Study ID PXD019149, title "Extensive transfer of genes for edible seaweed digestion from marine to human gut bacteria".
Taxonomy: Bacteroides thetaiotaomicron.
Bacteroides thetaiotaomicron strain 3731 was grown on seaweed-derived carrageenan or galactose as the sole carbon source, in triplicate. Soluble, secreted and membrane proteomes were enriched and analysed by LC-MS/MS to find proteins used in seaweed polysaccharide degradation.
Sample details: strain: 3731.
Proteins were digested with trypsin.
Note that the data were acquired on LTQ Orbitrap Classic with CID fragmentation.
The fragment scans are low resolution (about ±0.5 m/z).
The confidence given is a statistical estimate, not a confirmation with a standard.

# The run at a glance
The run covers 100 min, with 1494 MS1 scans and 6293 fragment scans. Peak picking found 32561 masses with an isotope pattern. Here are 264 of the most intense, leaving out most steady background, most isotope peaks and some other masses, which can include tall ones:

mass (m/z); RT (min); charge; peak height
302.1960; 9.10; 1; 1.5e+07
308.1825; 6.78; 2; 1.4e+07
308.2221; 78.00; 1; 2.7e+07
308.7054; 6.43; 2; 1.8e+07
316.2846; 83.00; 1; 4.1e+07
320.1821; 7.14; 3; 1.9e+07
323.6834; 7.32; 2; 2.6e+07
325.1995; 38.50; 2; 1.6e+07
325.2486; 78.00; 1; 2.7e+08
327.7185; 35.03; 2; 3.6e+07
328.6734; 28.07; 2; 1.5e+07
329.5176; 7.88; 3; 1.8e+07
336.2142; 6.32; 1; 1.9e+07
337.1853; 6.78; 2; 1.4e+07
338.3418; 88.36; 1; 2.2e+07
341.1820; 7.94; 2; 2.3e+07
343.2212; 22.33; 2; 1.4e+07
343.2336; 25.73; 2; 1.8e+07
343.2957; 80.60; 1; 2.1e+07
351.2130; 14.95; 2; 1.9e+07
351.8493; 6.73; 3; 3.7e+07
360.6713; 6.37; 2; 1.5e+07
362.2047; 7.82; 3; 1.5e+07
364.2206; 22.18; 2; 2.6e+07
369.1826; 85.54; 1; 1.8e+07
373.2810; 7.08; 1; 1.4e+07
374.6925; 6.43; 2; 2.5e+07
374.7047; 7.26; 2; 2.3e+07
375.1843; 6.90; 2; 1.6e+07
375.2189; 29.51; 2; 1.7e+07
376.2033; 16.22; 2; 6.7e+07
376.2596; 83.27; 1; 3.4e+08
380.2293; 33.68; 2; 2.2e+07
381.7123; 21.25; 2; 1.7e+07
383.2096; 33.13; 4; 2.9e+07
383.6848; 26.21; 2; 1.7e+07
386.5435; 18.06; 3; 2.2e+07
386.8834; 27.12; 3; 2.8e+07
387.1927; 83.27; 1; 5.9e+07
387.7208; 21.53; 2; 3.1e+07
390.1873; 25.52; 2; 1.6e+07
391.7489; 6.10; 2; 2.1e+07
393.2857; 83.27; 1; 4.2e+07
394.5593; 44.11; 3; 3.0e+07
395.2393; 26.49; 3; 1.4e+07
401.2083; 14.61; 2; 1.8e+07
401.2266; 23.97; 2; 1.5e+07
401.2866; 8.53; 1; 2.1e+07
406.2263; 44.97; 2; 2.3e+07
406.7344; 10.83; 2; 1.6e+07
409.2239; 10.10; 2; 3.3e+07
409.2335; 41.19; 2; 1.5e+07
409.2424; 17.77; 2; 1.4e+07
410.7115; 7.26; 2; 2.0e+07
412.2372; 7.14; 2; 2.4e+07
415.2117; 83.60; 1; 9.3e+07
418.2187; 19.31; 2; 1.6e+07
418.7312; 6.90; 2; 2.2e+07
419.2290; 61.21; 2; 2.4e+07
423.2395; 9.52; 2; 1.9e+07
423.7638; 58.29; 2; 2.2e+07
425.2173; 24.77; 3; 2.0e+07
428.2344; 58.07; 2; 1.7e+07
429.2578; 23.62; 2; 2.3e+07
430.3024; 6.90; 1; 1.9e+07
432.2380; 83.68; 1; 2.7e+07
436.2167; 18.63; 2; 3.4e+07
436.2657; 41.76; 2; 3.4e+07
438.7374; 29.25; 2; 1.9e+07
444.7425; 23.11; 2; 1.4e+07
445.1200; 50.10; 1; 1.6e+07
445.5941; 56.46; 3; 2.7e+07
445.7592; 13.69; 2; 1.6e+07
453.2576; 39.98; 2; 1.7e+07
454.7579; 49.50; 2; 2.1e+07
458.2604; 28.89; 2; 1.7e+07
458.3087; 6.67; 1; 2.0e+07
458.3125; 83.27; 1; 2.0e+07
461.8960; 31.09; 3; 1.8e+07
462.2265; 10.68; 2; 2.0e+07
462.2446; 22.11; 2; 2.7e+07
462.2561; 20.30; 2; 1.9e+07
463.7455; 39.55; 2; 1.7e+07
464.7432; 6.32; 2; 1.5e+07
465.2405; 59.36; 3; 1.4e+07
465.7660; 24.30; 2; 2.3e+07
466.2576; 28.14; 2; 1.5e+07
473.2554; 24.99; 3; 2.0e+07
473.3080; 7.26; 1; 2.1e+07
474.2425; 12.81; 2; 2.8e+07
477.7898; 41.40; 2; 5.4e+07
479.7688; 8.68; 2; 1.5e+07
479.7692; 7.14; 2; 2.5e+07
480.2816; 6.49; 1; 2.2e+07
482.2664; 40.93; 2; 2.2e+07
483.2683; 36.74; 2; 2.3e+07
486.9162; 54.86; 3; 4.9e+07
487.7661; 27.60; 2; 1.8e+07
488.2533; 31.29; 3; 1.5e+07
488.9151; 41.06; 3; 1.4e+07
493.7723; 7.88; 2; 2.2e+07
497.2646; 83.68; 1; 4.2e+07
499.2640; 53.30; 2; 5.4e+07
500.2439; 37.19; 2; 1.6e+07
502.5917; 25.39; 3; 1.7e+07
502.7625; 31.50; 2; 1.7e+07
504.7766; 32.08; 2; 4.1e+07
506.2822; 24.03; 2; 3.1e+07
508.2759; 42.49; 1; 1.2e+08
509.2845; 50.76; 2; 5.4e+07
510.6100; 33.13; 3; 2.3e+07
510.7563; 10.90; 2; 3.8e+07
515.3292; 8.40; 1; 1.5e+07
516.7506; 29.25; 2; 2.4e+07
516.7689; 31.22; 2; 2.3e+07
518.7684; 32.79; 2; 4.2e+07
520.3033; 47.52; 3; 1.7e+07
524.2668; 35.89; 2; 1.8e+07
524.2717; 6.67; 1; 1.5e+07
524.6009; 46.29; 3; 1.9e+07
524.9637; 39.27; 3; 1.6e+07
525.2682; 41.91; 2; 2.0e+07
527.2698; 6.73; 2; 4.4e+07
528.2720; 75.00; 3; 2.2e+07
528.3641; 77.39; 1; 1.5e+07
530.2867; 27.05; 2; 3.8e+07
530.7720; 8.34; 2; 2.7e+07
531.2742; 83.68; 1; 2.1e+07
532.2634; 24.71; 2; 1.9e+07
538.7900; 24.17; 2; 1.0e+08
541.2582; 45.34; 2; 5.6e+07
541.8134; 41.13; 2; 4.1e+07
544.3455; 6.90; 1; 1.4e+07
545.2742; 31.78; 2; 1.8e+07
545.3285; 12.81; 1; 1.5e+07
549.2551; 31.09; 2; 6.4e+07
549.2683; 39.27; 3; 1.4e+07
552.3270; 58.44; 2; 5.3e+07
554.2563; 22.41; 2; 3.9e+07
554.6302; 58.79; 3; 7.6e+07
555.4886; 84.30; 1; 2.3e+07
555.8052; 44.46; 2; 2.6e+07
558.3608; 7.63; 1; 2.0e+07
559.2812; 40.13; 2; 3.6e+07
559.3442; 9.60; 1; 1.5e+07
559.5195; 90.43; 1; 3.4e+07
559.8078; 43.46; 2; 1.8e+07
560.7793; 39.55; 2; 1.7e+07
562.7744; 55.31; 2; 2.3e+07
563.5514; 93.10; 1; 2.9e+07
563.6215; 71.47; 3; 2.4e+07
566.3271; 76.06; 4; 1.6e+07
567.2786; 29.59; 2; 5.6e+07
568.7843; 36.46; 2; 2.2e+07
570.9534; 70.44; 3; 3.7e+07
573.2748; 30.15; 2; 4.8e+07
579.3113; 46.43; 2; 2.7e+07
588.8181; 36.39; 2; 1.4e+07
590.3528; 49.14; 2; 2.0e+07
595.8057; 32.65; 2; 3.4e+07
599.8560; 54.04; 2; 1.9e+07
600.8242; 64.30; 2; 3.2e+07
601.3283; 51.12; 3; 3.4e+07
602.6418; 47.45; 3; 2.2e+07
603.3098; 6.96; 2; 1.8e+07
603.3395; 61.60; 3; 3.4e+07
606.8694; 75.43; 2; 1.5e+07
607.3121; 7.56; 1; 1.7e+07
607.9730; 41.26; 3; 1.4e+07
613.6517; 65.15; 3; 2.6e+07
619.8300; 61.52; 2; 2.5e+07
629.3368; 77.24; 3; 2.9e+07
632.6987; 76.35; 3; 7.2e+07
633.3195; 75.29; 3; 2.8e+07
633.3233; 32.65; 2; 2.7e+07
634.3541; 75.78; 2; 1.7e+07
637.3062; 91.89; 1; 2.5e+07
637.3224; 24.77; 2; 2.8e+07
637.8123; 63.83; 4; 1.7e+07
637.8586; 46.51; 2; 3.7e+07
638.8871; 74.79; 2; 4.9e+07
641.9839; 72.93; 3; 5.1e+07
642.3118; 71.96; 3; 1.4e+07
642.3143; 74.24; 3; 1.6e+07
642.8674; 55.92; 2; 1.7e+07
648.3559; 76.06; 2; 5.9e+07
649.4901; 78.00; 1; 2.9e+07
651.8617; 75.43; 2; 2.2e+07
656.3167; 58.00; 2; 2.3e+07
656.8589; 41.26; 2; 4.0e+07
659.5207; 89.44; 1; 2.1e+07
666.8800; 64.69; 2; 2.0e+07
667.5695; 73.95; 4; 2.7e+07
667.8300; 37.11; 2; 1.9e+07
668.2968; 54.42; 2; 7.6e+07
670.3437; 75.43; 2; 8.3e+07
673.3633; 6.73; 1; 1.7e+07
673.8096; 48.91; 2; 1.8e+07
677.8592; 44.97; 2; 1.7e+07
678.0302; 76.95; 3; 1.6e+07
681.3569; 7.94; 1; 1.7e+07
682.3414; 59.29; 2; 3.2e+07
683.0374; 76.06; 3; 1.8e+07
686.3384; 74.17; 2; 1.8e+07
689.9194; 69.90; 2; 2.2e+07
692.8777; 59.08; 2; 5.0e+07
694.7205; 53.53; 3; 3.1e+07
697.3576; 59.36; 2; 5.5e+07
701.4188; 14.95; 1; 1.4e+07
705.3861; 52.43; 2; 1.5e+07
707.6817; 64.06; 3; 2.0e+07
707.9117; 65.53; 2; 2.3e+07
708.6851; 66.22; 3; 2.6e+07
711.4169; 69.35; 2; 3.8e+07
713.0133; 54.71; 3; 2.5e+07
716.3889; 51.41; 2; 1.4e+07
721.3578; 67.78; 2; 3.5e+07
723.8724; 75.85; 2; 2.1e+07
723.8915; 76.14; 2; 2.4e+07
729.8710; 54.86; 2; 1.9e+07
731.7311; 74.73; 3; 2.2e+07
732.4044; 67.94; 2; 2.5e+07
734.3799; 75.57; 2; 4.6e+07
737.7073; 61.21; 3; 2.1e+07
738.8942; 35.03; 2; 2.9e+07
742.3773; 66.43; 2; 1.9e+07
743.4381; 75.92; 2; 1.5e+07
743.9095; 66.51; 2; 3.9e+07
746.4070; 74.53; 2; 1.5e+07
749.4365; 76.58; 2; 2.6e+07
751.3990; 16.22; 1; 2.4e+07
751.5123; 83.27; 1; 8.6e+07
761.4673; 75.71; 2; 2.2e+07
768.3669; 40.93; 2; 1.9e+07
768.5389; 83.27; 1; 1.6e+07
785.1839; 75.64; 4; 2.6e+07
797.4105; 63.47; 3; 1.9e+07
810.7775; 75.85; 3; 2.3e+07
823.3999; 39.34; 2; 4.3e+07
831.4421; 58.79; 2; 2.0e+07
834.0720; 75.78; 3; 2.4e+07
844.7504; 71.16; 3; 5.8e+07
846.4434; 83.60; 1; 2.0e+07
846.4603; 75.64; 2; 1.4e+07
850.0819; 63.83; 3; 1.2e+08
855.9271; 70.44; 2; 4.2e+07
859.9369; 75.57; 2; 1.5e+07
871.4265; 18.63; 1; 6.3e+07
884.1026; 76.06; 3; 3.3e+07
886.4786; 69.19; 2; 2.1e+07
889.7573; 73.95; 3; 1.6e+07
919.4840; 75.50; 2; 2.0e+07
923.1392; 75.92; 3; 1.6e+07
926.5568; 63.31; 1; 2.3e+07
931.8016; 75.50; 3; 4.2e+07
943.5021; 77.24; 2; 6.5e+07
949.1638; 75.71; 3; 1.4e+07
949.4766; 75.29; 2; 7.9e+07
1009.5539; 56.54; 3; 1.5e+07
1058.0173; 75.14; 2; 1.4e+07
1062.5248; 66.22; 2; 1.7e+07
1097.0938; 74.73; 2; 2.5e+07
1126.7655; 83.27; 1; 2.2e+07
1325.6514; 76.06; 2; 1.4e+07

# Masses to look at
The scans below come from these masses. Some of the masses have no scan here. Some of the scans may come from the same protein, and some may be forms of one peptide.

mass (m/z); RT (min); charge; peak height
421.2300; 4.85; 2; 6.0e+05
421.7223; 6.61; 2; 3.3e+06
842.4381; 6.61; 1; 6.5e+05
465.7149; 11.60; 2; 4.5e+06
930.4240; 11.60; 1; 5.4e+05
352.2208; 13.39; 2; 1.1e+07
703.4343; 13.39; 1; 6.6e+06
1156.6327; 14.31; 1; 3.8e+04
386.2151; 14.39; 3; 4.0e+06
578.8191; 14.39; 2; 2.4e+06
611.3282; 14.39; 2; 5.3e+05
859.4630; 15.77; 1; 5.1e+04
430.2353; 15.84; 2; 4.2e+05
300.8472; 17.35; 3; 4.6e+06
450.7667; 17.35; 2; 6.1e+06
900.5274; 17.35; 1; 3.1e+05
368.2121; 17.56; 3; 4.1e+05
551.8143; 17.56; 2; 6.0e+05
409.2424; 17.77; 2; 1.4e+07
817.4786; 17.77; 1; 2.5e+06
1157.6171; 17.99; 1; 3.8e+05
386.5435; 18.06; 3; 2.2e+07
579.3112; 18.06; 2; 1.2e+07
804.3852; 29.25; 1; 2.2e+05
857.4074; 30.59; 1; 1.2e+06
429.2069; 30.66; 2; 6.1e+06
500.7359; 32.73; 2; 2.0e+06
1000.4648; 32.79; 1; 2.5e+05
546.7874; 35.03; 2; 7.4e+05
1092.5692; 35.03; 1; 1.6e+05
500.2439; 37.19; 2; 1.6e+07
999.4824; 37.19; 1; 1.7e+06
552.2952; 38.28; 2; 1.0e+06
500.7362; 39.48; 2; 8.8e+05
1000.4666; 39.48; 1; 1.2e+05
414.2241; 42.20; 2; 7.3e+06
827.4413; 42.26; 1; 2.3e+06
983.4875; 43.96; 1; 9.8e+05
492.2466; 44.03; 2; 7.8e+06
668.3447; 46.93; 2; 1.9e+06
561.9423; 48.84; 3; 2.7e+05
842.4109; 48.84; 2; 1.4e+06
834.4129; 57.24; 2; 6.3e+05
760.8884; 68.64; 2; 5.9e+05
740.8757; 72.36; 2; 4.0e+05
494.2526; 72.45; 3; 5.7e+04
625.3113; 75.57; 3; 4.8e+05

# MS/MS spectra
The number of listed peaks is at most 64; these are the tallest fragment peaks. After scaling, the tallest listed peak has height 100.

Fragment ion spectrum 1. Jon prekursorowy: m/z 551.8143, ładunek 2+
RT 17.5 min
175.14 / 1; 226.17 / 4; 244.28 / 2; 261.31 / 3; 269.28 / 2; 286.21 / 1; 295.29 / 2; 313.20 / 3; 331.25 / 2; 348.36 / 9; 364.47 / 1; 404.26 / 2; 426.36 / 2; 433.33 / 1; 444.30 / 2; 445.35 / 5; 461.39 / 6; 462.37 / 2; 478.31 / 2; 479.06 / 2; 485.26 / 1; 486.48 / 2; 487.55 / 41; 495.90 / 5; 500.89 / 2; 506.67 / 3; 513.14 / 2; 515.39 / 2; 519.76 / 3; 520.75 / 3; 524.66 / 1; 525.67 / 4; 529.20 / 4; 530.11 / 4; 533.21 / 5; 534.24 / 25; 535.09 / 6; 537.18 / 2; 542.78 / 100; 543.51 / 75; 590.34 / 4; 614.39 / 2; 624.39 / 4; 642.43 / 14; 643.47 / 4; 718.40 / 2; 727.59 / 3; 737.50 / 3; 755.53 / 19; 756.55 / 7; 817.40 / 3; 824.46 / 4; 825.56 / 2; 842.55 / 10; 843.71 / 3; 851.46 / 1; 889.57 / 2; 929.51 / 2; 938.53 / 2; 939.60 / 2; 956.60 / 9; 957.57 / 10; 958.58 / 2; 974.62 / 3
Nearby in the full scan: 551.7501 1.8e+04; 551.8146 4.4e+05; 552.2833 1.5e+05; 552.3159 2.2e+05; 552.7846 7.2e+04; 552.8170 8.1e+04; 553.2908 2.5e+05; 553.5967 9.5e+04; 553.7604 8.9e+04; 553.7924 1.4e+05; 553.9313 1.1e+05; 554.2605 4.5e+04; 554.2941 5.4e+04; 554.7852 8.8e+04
Ranking:
#1 ERTGVVLSNK 99%
Peak identities:
261.31: y2
348.36: y3
461.39: y4
462.37: y4 isotope
487.55: y9²⁺
542.78: prec-H2O²⁺
624.39: b6-H2O
642.43: b6
643.47: b6 isotope
727.59: a7
737.50: b7-H2O
755.53: b7
756.55: b7 isotope
824.46: b8-H2O
842.55: b8
843.71: b8 isotope
939.60: b9-NH3
956.60: b9

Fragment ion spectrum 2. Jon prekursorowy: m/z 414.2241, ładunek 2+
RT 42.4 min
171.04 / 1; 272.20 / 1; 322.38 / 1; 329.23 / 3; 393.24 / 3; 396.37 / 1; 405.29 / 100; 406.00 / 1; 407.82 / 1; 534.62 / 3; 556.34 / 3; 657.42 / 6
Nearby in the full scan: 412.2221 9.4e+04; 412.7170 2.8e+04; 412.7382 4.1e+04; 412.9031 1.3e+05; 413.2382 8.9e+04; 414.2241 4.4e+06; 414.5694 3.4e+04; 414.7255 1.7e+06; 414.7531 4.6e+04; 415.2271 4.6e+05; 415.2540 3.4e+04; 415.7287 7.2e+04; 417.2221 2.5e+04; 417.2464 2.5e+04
Ranking:
#1 GLTYAFR 99%
Peak identities:
272.20: b3
329.23: y5²⁺
393.24: y3
405.29: prec-H2O²⁺
556.34: y4
657.42: y5

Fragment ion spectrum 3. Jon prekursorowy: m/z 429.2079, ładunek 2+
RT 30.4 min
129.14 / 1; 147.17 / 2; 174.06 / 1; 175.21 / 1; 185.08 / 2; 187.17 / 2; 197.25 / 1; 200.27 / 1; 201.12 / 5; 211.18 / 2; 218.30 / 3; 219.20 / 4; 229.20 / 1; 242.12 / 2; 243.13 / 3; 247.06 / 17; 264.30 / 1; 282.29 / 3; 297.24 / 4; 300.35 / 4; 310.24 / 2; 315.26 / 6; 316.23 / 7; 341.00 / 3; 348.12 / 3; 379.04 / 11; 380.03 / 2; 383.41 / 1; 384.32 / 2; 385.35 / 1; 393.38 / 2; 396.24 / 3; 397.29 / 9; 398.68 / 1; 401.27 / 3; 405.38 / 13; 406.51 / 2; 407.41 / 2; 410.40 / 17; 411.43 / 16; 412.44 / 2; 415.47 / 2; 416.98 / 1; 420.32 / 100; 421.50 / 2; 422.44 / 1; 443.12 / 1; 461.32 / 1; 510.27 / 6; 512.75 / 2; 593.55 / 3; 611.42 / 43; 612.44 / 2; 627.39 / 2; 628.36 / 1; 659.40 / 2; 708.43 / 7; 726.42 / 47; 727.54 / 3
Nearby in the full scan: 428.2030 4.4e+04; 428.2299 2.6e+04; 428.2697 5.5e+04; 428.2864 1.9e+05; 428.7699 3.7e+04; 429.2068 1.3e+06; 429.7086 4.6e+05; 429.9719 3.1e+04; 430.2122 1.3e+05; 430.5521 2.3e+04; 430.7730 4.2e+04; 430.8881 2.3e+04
Ranking:
#1 MDTLSYK 99%
Peak identities:
219.20: a2
247.06: b2
348.12: b3
397.29: y3
420.32: prec-H2O²⁺
510.27: y4
611.42: y5
612.44: y5 isotope
708.43: y6-H2O
726.42: y6
727.54: y6 isotope

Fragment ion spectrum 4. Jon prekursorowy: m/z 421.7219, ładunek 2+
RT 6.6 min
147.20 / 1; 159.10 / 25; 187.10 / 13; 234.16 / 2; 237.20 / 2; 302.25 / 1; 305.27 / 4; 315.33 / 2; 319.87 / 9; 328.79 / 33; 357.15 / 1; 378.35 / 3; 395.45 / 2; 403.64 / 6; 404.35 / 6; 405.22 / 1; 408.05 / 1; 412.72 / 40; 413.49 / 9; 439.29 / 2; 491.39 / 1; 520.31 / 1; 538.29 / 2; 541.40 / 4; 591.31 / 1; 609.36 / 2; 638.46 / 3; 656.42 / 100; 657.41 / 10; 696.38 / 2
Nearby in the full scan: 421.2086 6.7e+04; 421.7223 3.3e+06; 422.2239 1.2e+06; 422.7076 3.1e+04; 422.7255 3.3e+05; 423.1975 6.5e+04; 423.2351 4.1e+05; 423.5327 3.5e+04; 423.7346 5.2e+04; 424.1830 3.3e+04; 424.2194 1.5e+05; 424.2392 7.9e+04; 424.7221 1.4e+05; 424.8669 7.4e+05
Ranking:
#1 SVN[Deamidated]HVASK 99%
Peak identities:
147.20: y1
159.10: a2
187.10: b2
234.16: y2
305.27: y3
319.87: y6-H2O²⁺
328.79: y6²⁺
378.35: y7²⁺
404.35: y4
405.22: y4 isotope
412.72: prec-H2O²⁺
439.29: b4
538.29: b5
541.40: y5
609.36: b6
638.46: y6-H2O
656.42: y6
657.41: y6 isotope
696.38: b7

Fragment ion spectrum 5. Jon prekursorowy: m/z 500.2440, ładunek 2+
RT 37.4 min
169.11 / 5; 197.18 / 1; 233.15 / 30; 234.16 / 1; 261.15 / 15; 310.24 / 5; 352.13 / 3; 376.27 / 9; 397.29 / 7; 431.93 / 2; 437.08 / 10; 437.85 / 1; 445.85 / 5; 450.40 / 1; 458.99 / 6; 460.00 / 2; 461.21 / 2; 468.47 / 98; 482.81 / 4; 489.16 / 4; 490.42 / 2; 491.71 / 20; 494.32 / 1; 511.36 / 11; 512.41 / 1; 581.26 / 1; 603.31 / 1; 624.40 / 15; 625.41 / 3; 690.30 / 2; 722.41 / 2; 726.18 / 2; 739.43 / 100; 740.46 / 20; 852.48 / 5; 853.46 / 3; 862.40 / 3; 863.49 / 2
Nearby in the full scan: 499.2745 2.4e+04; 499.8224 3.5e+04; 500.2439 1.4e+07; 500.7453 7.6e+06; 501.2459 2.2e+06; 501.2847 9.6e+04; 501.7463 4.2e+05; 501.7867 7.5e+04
Ranking:
#1 M[Oxidation]IDINSYK 99%
Peak identities:
233.15: a2
261.15: b2
310.24: y2
376.27: b3
397.29: y3
461.21: a4
489.16: b4
511.36: y4
512.41: y4 isotope
603.31: b5
624.40: y5
625.41: y5 isotope
739.43: y6
740.46: y6 isotope
852.48: y7
853.46: b7

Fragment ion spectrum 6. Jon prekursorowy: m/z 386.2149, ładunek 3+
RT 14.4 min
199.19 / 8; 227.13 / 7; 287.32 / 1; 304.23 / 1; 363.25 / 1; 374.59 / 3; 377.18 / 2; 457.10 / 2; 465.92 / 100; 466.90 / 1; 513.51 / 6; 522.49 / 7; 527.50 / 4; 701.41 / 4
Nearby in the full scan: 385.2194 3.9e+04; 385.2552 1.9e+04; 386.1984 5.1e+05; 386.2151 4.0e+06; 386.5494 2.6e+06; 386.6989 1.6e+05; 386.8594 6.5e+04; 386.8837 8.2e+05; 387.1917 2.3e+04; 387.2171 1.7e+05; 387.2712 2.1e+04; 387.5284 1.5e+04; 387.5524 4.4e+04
Ranking:
#1 LITKPNGEER 90%
Peak identities:
199.19: a2
227.13: b2
304.23: y2
465.92: y8²⁺
513.51: y9-H2O²⁺
522.49: y9²⁺
701.41: y6

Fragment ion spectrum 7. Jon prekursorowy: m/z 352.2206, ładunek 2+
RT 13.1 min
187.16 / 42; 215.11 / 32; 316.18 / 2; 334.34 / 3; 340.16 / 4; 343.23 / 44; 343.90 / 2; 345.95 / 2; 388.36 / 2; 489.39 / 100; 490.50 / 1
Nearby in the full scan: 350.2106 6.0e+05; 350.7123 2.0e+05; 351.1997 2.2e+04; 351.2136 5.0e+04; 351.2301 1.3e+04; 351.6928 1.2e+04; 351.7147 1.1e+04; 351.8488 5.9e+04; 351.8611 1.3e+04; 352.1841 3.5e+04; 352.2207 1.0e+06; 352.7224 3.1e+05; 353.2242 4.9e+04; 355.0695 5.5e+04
Ranking:
#1 TITVAAK 90%
Peak identities:
187.16: a2
215.11: b2
316.18: b3
343.23: prec-H2O²⁺
489.39: y5
490.50: y5 isotope

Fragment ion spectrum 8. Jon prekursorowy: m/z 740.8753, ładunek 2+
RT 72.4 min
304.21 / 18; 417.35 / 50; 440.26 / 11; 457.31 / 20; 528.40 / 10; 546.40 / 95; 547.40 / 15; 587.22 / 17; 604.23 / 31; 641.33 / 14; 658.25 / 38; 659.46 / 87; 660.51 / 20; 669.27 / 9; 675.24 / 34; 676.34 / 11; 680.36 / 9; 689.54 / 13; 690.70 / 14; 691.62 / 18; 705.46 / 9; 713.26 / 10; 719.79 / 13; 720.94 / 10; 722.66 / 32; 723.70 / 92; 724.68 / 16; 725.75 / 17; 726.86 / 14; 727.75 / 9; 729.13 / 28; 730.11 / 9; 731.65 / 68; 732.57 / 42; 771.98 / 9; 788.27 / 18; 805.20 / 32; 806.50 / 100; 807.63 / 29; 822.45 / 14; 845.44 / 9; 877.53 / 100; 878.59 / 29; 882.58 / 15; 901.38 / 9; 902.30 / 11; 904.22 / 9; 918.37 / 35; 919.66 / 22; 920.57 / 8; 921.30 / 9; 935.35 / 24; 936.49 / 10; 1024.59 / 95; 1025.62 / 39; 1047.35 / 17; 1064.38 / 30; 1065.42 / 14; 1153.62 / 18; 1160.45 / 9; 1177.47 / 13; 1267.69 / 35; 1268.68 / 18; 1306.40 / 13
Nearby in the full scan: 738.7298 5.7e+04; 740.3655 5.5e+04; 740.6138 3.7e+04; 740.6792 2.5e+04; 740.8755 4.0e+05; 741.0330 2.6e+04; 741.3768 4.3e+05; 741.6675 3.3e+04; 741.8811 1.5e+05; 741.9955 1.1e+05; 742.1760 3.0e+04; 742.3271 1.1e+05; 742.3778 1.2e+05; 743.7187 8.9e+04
Ranking:
#1 VNNEFAFLELER 99%
Peak identities:
304.21: y2
417.35: y3
440.26: b4-NH3
457.31: b4
528.40: y4-H2O
546.40: y4
547.40: y4 isotope
587.22: b5-NH3
604.23: b5
641.33: y5-H2O
659.46: y5
660.51: y5 isotope
675.24: b6
676.34: b6 isotope
691.62: y11²⁺
731.65: prec-H2O²⁺
806.50: y6
807.63: y6 isotope
822.45: b7
877.53: y7
878.59: y7 isotope
935.35: b8
936.49: b8 isotope
1024.59: y8
1025.62: y8 isotope
1064.38: b9
1065.42: b9 isotope
1153.62: y9
1177.47: b10
1267.69: y10
1268.68: y10 isotope

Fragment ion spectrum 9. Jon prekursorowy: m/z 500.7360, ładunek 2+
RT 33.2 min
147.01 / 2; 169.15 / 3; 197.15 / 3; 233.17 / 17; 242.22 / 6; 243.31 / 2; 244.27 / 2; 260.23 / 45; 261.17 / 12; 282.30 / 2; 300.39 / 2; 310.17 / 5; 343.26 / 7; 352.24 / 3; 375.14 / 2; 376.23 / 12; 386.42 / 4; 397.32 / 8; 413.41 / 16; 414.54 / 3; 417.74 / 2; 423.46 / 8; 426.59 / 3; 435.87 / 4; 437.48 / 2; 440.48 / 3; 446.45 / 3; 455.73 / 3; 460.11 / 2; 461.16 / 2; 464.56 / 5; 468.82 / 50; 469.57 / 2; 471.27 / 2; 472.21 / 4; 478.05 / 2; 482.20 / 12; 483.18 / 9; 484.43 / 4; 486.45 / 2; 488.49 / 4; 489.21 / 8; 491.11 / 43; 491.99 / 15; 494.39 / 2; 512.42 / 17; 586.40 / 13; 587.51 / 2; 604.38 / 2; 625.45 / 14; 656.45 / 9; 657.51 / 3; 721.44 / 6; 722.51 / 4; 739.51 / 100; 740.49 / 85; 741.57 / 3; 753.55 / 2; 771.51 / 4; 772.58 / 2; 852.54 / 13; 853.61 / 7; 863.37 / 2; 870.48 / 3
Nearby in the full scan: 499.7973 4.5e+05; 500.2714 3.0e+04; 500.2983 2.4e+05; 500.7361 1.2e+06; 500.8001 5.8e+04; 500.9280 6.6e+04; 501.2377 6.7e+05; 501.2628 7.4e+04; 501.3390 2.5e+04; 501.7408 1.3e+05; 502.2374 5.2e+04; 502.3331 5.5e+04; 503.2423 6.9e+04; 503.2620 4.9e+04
Relative to scan 5, the neutral mass is about 0.98 Da heavier. Shared peaks include scan 5's b3, b4, y2 and y3.
Ranking:
#1 M[Oxidation]IDIN[Deamidated]SYK 99%
Peak identities:
233.17: a2
310.17: y2
376.23: b3
397.32: y3
471.27: b4-H2O
489.21: b4
494.39: y4-H2O
512.42: y4
586.40: b5-H2O
587.51: b5-H2O isotope
604.38: b5
625.45: y5
740.49: y6
741.57: y6 isotope

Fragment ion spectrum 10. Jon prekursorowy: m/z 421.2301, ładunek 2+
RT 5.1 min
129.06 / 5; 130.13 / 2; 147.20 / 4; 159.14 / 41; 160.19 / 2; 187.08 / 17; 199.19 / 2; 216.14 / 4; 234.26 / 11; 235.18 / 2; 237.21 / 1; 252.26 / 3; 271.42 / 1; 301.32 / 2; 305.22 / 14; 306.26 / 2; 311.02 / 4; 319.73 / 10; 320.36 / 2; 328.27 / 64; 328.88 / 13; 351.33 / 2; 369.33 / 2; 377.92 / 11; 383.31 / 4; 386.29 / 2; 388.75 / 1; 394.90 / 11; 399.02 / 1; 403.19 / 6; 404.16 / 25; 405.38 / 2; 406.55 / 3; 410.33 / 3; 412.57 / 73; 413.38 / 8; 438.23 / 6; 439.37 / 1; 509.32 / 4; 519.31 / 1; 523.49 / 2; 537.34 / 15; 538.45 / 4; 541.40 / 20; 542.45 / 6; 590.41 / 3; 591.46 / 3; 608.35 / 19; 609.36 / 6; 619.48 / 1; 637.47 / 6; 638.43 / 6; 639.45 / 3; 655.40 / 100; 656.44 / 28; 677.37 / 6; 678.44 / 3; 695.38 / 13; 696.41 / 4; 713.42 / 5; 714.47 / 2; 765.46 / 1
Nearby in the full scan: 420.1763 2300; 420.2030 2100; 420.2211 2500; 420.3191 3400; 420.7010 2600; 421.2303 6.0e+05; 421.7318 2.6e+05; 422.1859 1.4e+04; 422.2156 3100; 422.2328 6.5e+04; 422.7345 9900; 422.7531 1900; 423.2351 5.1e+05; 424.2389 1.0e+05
Relative to scan 4, this peptide measures about 0.98 Da lighter. Shared peaks include that scan's b2, y1, y2, y3, y4, y5 and y7²⁺.
Ranking:
#1 SVNHVASK 99%
Peak identities:
129.06: y1-H2O
147.20: y1
159.14: a2
187.08: b2
216.14: y2-H2O
234.26: y2
305.22: y3
328.27: y6²⁺
377.92: y7²⁺
386.29: y4-H2O
404.16: y4
412.57: prec-H2O²⁺
438.23: b4
439.37: b4 isotope
509.32: a5
519.31: b5-H2O
537.34: b5
538.45: b5 isotope
541.40: y5
542.45: y5 isotope
590.41: b6-H2O
608.35: b6
609.36: b6 isotope
637.47: y6-H2O
638.43: y6-NH3
639.45: y6-NH3 isotope
655.40: y6
656.44: y6 isotope
677.37: b7-H2O
695.38: b7
696.41: b7 isotope

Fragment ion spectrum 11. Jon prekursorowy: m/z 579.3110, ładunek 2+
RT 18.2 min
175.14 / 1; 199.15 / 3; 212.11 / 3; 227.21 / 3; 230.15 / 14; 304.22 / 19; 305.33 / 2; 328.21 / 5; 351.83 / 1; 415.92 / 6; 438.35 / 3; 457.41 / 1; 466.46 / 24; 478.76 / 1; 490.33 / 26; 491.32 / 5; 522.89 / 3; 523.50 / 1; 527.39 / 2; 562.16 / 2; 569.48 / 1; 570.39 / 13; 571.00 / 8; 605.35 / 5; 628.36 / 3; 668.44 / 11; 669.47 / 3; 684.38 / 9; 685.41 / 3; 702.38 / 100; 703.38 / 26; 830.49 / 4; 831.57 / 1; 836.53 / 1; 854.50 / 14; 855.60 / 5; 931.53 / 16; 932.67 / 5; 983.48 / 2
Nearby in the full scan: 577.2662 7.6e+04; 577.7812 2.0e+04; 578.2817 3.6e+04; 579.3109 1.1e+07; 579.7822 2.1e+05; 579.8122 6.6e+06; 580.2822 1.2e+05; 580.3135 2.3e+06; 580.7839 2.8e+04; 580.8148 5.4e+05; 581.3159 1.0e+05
Against scan 6, this peptide measures about 0.98 Da heavier. Recurring here: scan 6's b2, y2 and y9²⁺.
Ranking:
#1 LITKPN[Deamidated]GEER 98%
Peak identities:
175.14: y1
199.15: a2
227.21: b2
304.22: y2
328.21: b3
415.92: y7²⁺
438.35: b4-H2O
466.46: y8²⁺
490.33: y4
491.32: y4 isotope
522.89: y9²⁺
570.39: prec-H2O²⁺
605.35: y5
668.44: b6
669.47: b6 isotope
684.38: y6-H2O
702.38: y6
703.38: y6 isotope
830.49: y7
831.57: y7 isotope
836.53: b8-H2O
854.50: b8
855.60: b8 isotope
931.53: y8
932.67: y8 isotope
983.48: b9

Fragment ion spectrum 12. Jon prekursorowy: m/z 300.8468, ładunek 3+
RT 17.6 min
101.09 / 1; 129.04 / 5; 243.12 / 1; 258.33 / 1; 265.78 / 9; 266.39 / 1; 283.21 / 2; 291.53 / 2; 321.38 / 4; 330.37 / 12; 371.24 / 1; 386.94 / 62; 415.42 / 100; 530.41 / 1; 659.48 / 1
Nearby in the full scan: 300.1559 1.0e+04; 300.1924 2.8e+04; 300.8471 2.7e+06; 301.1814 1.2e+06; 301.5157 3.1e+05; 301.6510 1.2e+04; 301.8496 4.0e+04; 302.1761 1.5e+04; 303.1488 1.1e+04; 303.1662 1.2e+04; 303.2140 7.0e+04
Ranking:
#1 AGIEINRK 99%
Peak identities:
129.04: b2
265.78: y4²⁺
321.38: y5-H2O²⁺
330.37: y5²⁺
371.24: b4
386.94: y6²⁺
415.42: y7²⁺
530.41: y4
659.48: y5

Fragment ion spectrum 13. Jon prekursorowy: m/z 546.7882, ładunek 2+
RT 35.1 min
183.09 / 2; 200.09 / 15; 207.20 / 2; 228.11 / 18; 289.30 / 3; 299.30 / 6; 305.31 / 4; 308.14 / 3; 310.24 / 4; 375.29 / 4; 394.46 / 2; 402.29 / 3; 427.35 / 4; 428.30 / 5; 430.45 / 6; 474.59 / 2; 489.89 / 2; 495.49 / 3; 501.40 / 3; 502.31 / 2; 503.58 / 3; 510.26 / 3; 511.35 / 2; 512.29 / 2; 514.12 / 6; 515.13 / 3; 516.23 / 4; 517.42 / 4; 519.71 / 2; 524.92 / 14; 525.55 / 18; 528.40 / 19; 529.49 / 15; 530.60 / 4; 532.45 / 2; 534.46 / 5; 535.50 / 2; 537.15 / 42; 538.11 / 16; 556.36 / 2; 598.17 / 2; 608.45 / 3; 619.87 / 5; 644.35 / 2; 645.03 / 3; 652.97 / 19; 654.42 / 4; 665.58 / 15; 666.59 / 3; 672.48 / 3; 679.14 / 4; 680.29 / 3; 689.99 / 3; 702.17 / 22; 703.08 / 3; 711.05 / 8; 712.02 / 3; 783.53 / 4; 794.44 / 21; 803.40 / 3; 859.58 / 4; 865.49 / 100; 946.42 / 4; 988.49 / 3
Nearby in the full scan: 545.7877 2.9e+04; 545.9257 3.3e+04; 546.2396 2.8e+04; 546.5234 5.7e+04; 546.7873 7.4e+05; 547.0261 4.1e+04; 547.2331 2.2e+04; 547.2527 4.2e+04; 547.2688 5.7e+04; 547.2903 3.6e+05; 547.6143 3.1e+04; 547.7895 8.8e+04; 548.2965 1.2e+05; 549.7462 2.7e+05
Ranking:
#1 NIAEGANLYK 99%
Peak identities:
200.09: a2
228.11: b2
299.30: b3
310.24: y2
428.30: b4
528.40: a6
537.15: y4
556.36: b6
608.45: y5
665.58: y6
666.59: y6 isotope
783.53: b8
794.44: y7
865.49: y8
946.42: b9

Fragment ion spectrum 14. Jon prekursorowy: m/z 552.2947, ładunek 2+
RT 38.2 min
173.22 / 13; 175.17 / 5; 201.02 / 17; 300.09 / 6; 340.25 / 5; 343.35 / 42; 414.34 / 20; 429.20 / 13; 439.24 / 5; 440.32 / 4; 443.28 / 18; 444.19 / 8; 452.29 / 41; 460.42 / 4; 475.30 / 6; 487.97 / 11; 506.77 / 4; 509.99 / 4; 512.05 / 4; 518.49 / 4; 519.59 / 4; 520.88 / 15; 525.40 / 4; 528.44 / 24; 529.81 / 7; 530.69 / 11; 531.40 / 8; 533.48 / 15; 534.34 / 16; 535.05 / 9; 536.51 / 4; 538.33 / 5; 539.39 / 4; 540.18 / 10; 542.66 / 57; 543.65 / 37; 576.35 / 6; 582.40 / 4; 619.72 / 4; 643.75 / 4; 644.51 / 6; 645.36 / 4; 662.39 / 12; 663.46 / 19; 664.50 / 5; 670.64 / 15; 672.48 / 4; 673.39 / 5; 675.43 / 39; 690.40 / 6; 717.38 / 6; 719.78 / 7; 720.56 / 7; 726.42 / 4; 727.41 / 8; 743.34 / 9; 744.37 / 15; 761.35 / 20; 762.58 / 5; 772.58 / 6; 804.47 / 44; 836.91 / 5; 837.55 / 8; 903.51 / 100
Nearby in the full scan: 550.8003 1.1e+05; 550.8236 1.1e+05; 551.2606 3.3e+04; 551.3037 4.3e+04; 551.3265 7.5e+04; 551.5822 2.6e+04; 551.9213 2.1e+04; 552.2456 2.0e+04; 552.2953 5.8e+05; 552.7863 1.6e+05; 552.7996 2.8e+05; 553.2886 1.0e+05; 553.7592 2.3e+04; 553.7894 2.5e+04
Ranking:
#1 TVVEFNAPAR 99%
Peak identities:
173.22: a2
175.17: y1
201.02: b2
343.35: y3
414.34: y4
429.20: b4
452.29: y8²⁺
528.44: y5
576.35: b5
662.39: a6
672.48: b6-H2O
673.39: b6-NH3
675.43: y6
690.40: b6
743.34: b7-H2O
744.37: b7-NH3
761.35: b7
804.47: y7
903.51: y8

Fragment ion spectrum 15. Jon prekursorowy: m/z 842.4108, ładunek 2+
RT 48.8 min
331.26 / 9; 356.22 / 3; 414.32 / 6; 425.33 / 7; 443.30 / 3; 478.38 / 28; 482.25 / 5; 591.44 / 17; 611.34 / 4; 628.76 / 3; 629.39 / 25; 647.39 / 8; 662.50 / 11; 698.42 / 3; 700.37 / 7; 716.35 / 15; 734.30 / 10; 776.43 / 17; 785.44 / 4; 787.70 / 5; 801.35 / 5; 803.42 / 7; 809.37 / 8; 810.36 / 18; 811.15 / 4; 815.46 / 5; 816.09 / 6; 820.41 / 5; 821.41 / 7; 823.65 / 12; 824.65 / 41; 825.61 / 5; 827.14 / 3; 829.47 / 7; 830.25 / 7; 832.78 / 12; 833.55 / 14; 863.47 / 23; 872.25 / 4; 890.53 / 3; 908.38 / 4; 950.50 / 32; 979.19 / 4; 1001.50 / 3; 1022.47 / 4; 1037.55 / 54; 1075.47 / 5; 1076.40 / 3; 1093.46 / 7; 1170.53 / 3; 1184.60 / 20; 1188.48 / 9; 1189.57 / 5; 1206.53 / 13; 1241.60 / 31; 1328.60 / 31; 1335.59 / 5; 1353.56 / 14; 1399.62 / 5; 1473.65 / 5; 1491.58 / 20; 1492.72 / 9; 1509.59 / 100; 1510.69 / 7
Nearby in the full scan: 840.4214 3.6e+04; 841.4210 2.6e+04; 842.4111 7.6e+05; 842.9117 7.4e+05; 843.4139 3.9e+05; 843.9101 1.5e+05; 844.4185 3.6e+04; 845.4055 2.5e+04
Ranking:
#1 GGGLASGFSSSNAIM[Oxidation]GVR 99%
Peak identities:
331.26: y3
356.22: b5
425.33: b6-H2O
443.30: b6
478.38: y4
482.25: b7-H2O
591.44: y5
629.39: b8-H2O
647.39: b8
662.50: y6
700.37: y14²⁺
716.35: b9-H2O
734.30: b9
776.43: y7
785.44: y16²⁺
803.42: b10-H2O
821.41: b10
833.55: prec-H2O²⁺
863.47: y8
890.53: b11-H2O
908.38: b11
950.50: y9
1022.47: b12
1037.55: y10
1075.47: b13-H2O
1093.46: b13
1184.60: y11
1188.48: b14-H2O
1206.53: b14
1241.60: y12
1328.60: y13
1335.59: b15-H2O
1353.56: b15
1399.62: y14
1491.58: b17-H2O
1509.59: b17
1510.69: b17 isotope

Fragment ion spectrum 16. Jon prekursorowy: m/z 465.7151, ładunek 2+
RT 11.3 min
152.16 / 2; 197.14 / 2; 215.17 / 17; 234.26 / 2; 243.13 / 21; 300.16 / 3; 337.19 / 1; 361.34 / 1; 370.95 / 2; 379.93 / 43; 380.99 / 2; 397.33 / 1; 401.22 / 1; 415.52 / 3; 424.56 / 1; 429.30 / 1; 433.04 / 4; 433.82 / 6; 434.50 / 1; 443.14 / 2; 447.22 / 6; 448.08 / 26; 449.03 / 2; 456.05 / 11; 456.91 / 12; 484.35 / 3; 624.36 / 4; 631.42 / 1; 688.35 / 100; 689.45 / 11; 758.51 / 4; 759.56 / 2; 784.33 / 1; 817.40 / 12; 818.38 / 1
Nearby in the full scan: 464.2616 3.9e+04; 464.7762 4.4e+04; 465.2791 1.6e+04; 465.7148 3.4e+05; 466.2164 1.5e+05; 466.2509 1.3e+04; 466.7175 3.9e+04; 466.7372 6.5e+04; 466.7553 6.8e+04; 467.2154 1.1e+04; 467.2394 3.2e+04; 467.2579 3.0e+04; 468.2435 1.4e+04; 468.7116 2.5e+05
Ranking:
#1 LEGM[Oxidation]SYSK 99%
Peak identities:
215.17: a2
243.13: b2
300.16: b3
447.22: b4
456.91: prec-H2O²⁺
484.35: y4
688.35: y6
689.45: y6 isotope
784.33: b7
817.40: y7
818.38: y7 isotope

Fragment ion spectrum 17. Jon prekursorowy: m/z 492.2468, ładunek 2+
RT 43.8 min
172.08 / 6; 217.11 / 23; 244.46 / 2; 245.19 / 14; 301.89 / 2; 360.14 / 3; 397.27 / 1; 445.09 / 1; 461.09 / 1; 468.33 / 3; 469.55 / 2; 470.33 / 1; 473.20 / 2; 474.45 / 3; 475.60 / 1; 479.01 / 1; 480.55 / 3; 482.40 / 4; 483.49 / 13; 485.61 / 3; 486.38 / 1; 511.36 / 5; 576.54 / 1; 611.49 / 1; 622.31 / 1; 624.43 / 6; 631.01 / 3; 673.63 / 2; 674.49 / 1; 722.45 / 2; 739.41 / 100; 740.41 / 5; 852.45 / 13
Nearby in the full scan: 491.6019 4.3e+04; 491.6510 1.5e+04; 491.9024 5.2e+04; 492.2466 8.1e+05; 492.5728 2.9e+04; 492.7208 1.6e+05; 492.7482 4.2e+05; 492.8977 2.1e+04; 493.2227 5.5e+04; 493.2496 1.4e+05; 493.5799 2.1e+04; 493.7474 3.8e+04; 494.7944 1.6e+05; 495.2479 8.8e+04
Relative to scan 5, this peptide measures about 15.99 Da lighter. Shared peaks include scan 5's y3, y4, y5, y6 and y7. Moved by the same mass: that scan's b2 to 245.19, b3 to 360.14, b4 to 473.20.
Ranking:
#1 MIDINSYK 99%
Peak identities:
217.11: a2
245.19: b2
360.14: b3
397.27: y3
473.20: b4
483.49: prec-H2O²⁺
511.36: y4
624.43: y5
722.45: y6-NH3
739.41: y6
740.41: y6 isotope
852.45: y7

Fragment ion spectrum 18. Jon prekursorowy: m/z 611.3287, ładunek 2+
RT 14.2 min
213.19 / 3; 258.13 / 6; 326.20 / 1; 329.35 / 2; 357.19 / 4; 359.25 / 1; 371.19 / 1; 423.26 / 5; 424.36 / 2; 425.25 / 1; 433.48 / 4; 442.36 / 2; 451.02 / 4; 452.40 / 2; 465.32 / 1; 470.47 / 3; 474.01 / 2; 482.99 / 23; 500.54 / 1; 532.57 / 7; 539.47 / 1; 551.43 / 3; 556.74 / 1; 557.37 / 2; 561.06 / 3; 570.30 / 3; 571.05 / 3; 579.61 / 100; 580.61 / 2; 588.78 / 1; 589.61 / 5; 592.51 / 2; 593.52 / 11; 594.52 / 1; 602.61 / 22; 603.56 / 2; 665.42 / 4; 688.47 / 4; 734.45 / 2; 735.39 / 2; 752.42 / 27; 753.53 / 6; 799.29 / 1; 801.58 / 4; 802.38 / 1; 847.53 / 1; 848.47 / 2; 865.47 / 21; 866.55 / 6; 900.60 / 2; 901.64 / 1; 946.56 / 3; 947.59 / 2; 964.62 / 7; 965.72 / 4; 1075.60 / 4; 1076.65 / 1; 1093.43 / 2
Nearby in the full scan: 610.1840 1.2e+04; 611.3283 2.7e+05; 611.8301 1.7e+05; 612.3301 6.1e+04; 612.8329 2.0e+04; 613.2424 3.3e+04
Ranking:
#1 TGVVLSNKM[Oxidation]EK 99%
Peak identities:
329.35: a4
357.19: b4
423.26: y3
424.36: y3 isotope
433.48: y7²⁺
442.36: a5
452.40: b5-H2O
470.47: b5
482.99: y8²⁺
532.57: y9²⁺
551.43: y4
557.37: b6
561.06: y10²⁺
602.61: prec-H2O²⁺
665.42: y5
734.45: y6-H2O
752.42: y6
753.53: y6 isotope
865.47: y7
866.55: y7 isotope
964.62: y8
965.72: y8 isotope
1075.60: b10
1076.65: b10 isotope

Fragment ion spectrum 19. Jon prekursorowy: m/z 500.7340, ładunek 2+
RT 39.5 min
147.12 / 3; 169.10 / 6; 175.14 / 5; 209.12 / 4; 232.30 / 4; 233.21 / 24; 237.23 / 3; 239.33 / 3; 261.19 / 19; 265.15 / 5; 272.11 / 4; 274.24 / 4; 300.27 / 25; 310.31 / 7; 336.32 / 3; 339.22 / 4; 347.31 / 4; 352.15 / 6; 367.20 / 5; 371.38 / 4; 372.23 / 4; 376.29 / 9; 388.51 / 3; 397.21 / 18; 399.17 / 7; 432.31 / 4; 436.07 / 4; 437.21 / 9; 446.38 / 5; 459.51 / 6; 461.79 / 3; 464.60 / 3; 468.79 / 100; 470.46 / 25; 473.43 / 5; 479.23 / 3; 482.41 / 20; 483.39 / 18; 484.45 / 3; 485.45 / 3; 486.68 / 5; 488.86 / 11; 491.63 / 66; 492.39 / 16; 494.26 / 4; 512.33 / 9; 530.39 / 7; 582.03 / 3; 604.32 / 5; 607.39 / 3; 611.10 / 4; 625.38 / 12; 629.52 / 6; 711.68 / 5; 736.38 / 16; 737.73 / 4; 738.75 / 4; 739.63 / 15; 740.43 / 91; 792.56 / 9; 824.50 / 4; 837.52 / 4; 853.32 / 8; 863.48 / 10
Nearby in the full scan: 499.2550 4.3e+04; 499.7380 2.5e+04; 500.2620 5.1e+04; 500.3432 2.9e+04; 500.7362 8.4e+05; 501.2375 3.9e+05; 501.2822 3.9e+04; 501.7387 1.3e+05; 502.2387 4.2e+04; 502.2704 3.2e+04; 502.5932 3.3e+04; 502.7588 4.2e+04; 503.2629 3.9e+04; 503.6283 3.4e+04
The same precursor as scan 9, but 6 min later. Recurring here: that scan's b3, b5, y2, y3, y4, y5 and y6.
Ranking:
#1 M[Oxidation]IDIN[Deamidated]SYK 90%
Peak identities:
147.12: y1
233.21: a2
261.19: b2
310.31: y2
376.29: b3
397.21: y3
491.63: prec-H2O²⁺
494.26: y4-H2O
512.33: y4
604.32: b5
607.39: y5-H2O
625.38: y5
740.43: y6
837.52: b7-NH3

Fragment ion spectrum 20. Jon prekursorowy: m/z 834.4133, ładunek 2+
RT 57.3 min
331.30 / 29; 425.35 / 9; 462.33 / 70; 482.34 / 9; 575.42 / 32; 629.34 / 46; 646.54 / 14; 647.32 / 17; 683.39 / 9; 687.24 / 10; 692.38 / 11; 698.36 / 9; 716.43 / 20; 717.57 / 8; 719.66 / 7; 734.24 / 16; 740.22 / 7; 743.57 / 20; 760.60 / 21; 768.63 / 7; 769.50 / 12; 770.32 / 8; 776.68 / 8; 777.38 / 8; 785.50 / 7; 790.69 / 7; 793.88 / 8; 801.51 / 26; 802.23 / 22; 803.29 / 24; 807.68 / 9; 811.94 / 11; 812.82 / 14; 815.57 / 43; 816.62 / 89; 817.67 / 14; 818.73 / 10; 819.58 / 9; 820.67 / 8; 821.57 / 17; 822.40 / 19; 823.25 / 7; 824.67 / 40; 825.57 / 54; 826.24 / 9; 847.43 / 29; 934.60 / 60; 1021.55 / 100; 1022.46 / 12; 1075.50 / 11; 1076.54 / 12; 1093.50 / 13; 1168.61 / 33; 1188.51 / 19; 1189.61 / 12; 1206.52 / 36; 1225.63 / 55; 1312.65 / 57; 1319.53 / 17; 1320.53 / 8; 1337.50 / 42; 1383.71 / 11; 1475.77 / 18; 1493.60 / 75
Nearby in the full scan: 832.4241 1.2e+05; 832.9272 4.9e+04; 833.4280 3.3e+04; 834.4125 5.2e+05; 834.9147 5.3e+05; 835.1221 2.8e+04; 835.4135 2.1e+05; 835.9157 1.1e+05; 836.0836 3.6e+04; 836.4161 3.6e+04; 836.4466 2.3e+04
Relative to scan 15, the neutral mass is about 15.99 Da lighter. Recurring here: that scan's b8, b9, b10, b13, b14 and y3. Moved by the same mass: scan 15's b15 to 1337.50, b17 to 1493.60, y4 to 462.33, y5 to 575.42, y6 to 646.54.
Ranking:
#1 GGGLASGFSSSNAIMGVR 99%
Peak identities:
331.30: y3
425.35: b6-H2O
462.33: y4
482.34: b7-H2O
575.42: y5
629.34: b8-H2O
646.54: y6
647.32: b8
692.38: y14²⁺
716.43: b9-H2O
717.57: b9-H2O isotope
734.24: b9
760.60: y7
768.63: y16-H2O²⁺
777.38: y16²⁺
803.29: b10-H2O
821.57: b10
825.57: prec-H2O²⁺
826.24: prec-NH3²⁺
847.43: y8
934.60: y9
1021.55: y10
1075.50: b13-H2O
1076.54: b13-NH3
1093.50: b13
1168.61: y11
1188.51: b14-H2O
1206.52: b14
1225.63: y12
1312.65: y13
1319.53: b15-H2O
1320.53: b15-H2O isotope
1337.50: b15
1383.71: y14
1475.77: b17-H2O
1493.60: b17

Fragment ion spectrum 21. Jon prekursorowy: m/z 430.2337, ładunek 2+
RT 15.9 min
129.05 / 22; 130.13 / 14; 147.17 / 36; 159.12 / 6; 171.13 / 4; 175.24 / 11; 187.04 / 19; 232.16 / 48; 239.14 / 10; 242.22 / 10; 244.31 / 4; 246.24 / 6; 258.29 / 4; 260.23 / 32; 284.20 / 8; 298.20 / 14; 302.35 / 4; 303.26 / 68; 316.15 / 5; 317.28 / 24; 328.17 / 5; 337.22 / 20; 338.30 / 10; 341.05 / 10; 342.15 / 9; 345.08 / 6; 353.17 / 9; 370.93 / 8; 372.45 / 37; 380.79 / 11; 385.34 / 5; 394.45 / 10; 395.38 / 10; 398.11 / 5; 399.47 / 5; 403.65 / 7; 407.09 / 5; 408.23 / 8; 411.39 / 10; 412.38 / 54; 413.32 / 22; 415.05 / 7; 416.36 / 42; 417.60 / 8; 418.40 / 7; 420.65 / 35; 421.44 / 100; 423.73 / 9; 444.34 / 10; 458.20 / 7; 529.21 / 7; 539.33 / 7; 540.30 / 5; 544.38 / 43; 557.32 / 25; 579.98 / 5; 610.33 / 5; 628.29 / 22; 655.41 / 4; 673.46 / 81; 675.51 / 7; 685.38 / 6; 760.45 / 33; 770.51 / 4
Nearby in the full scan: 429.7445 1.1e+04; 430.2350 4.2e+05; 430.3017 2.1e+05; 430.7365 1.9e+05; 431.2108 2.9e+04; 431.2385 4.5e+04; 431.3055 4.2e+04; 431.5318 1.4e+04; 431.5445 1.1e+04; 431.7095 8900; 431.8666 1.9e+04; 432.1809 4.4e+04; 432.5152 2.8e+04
Ranking:
#1 VSEQLAGR 99%
Peak identities:
159.12: a2
175.24: y1
187.04: b2
232.16: y2
298.20: b3-H2O
303.26: y3
316.15: b3
337.22: y6²⁺
380.79: y7²⁺
416.36: y4
421.44: prec-H2O²⁺
444.34: b4
539.33: b5-H2O
544.38: y5
557.32: b5
610.33: b6-H2O
628.29: b6
655.41: y6-H2O
673.46: y6
685.38: b7
760.45: y7

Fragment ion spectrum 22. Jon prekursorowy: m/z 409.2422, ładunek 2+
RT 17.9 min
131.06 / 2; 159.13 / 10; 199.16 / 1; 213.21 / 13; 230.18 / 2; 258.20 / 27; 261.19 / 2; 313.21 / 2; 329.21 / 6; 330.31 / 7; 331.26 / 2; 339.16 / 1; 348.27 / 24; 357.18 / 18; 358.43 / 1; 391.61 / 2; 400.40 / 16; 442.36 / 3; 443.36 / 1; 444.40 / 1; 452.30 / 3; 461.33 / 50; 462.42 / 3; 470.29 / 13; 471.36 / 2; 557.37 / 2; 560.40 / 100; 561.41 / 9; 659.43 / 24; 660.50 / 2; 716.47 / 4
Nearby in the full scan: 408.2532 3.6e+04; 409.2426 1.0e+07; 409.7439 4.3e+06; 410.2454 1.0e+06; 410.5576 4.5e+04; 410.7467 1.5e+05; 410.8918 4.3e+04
Against scan 1, this peptide measures about 285.14 Da lighter. Shared peaks include that scan's y2, y3 and y4. Shifted by that mass: that scan's b6 to 357.18 (b4 here), b7 to 470.29 (b5 here), b8 to 557.37 (b6 here).
Ranking:
#1 TGVVLSNK 99%
Peak identities:
159.13: b2
230.18: a3
258.20: b3
261.19: y2
329.21: a4
348.27: y3
357.18: b4
400.40: prec-H2O²⁺
442.36: a5
452.30: b5-H2O
461.33: y4
462.42: y4 isotope
470.29: b5
471.36: b5 isotope
557.37: b6
560.40: y5
561.41: y5 isotope
659.43: y6
660.50: y6 isotope
716.47: y7

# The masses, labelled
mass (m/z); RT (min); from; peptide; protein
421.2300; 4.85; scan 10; SVNHVASK; rplT
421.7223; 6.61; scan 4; SVN[Deamidated]HVASK; rplT
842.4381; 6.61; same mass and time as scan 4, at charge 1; SVN[Deamidated]HVASK; rplT
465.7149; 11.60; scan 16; LEGM[Oxidation]SYSK; rplT
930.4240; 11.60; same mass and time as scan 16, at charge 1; LEGM[Oxidation]SYSK; rplT
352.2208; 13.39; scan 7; TITVAAK; rpsQ1
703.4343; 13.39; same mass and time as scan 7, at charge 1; TITVAAK; rpsQ1
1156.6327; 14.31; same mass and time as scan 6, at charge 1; LITKPNGEER; rplM
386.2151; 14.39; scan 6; LITKPNGEER; rplM
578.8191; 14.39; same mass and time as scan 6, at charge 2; LITKPNGEER; rplM
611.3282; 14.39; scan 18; TGVVLSNKM[Oxidation]EK; rpsQ1
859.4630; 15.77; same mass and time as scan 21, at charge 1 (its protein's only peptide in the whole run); VSEQLAGR; ATP synthase subunit B (A0A679HP95) (rests on one peptide)
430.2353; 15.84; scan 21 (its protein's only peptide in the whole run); VSEQLAGR; ATP synthase subunit B (A0A679HP95) (rests on one peptide)
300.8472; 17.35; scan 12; AGIEINRK; rplT
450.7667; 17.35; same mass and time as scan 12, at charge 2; AGIEINRK; rplT
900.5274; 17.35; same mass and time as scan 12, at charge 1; AGIEINRK; rplT
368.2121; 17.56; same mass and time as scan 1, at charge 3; ERTGVVLSNK; rpsQ1
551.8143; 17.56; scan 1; ERTGVVLSNK; rpsQ1
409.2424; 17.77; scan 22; TGVVLSNK; rpsQ1
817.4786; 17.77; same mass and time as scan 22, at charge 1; TGVVLSNK; rpsQ1
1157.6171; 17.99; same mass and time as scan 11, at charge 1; LITKPN[Deamidated]GEER; rplM
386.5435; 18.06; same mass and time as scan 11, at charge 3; LITKPN[Deamidated]GEER; rplM
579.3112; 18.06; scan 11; LITKPN[Deamidated]GEER; rplM
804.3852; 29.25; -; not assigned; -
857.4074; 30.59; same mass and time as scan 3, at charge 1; MDTLSYK; rplM
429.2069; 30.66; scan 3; MDTLSYK; rplM
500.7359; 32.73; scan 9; M[Oxidation]IDIN[Deamidated]SYK; rplM
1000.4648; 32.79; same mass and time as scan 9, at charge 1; M[Oxidation]IDIN[Deamidated]SYK; rplM
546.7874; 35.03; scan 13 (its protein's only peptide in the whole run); NIAEGANLYK; NAD(P)H-dependent oxidoreductase (A0AAW4ZD67) (rests on one peptide)
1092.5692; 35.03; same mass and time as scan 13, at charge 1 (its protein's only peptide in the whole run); NIAEGANLYK; NAD(P)H-dependent oxidoreductase (A0AAW4ZD67) (rests on one peptide)
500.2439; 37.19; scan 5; M[Oxidation]IDINSYK; rplM
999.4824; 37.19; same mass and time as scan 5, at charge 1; M[Oxidation]IDINSYK; rplM
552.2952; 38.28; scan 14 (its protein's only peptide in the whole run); TVVEFNAPAR; DUF4747 family protein (A0AAP3SE77) (rests on one peptide)
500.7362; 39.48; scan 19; M[Oxidation]IDIN[Deamidated]SYK; rplM
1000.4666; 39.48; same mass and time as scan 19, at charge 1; M[Oxidation]IDIN[Deamidated]SYK; rplM
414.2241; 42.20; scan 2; GLTYAFR; rplT
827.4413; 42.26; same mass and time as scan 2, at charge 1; GLTYAFR; rplT
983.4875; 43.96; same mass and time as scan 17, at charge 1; MIDINSYK; rplM
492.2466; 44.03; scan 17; MIDINSYK; rplM
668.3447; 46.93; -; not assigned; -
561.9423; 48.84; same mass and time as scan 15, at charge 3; GGGLASGFSSSNAIM[Oxidation]GVR; secG
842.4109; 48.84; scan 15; GGGLASGFSSSNAIM[Oxidation]GVR; secG
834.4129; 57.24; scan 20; GGGLASGFSSSNAIMGVR; secG
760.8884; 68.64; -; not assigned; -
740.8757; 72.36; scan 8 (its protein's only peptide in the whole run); VNNEFAFLELER; Uncharacterized protein (A0A6I0Q7A6) (rests on one peptide)
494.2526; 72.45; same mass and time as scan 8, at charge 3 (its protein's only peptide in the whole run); VNNEFAFLELER; Uncharacterized protein (A0A6I0Q7A6) (rests on one peptide)
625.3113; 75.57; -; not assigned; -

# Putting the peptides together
- Scans 1, 7, 18 and 22: 4 peptides of Small ribosomal subunit protein uS17A (rpsQ1, Q8A485). These scans cover residues 13-32 of its 89 residues.
- Scans 2, 4, 10, 12 and 16: 4 peptides of Large ribosomal subunit protein bL20 (rplT, Q8AAN9). These scans cover residues 4-11, 42-48, 71-78 and 86-93 of its 116 residues.
- Scans 3, 5, 6, 9, 11, 17 and 19: 3 peptides of Large ribosomal subunit protein uL13 (rplM, A0A0P0F9S0). These scans cover residues 1-7, 97-106 and 146-153 of its 153 residues.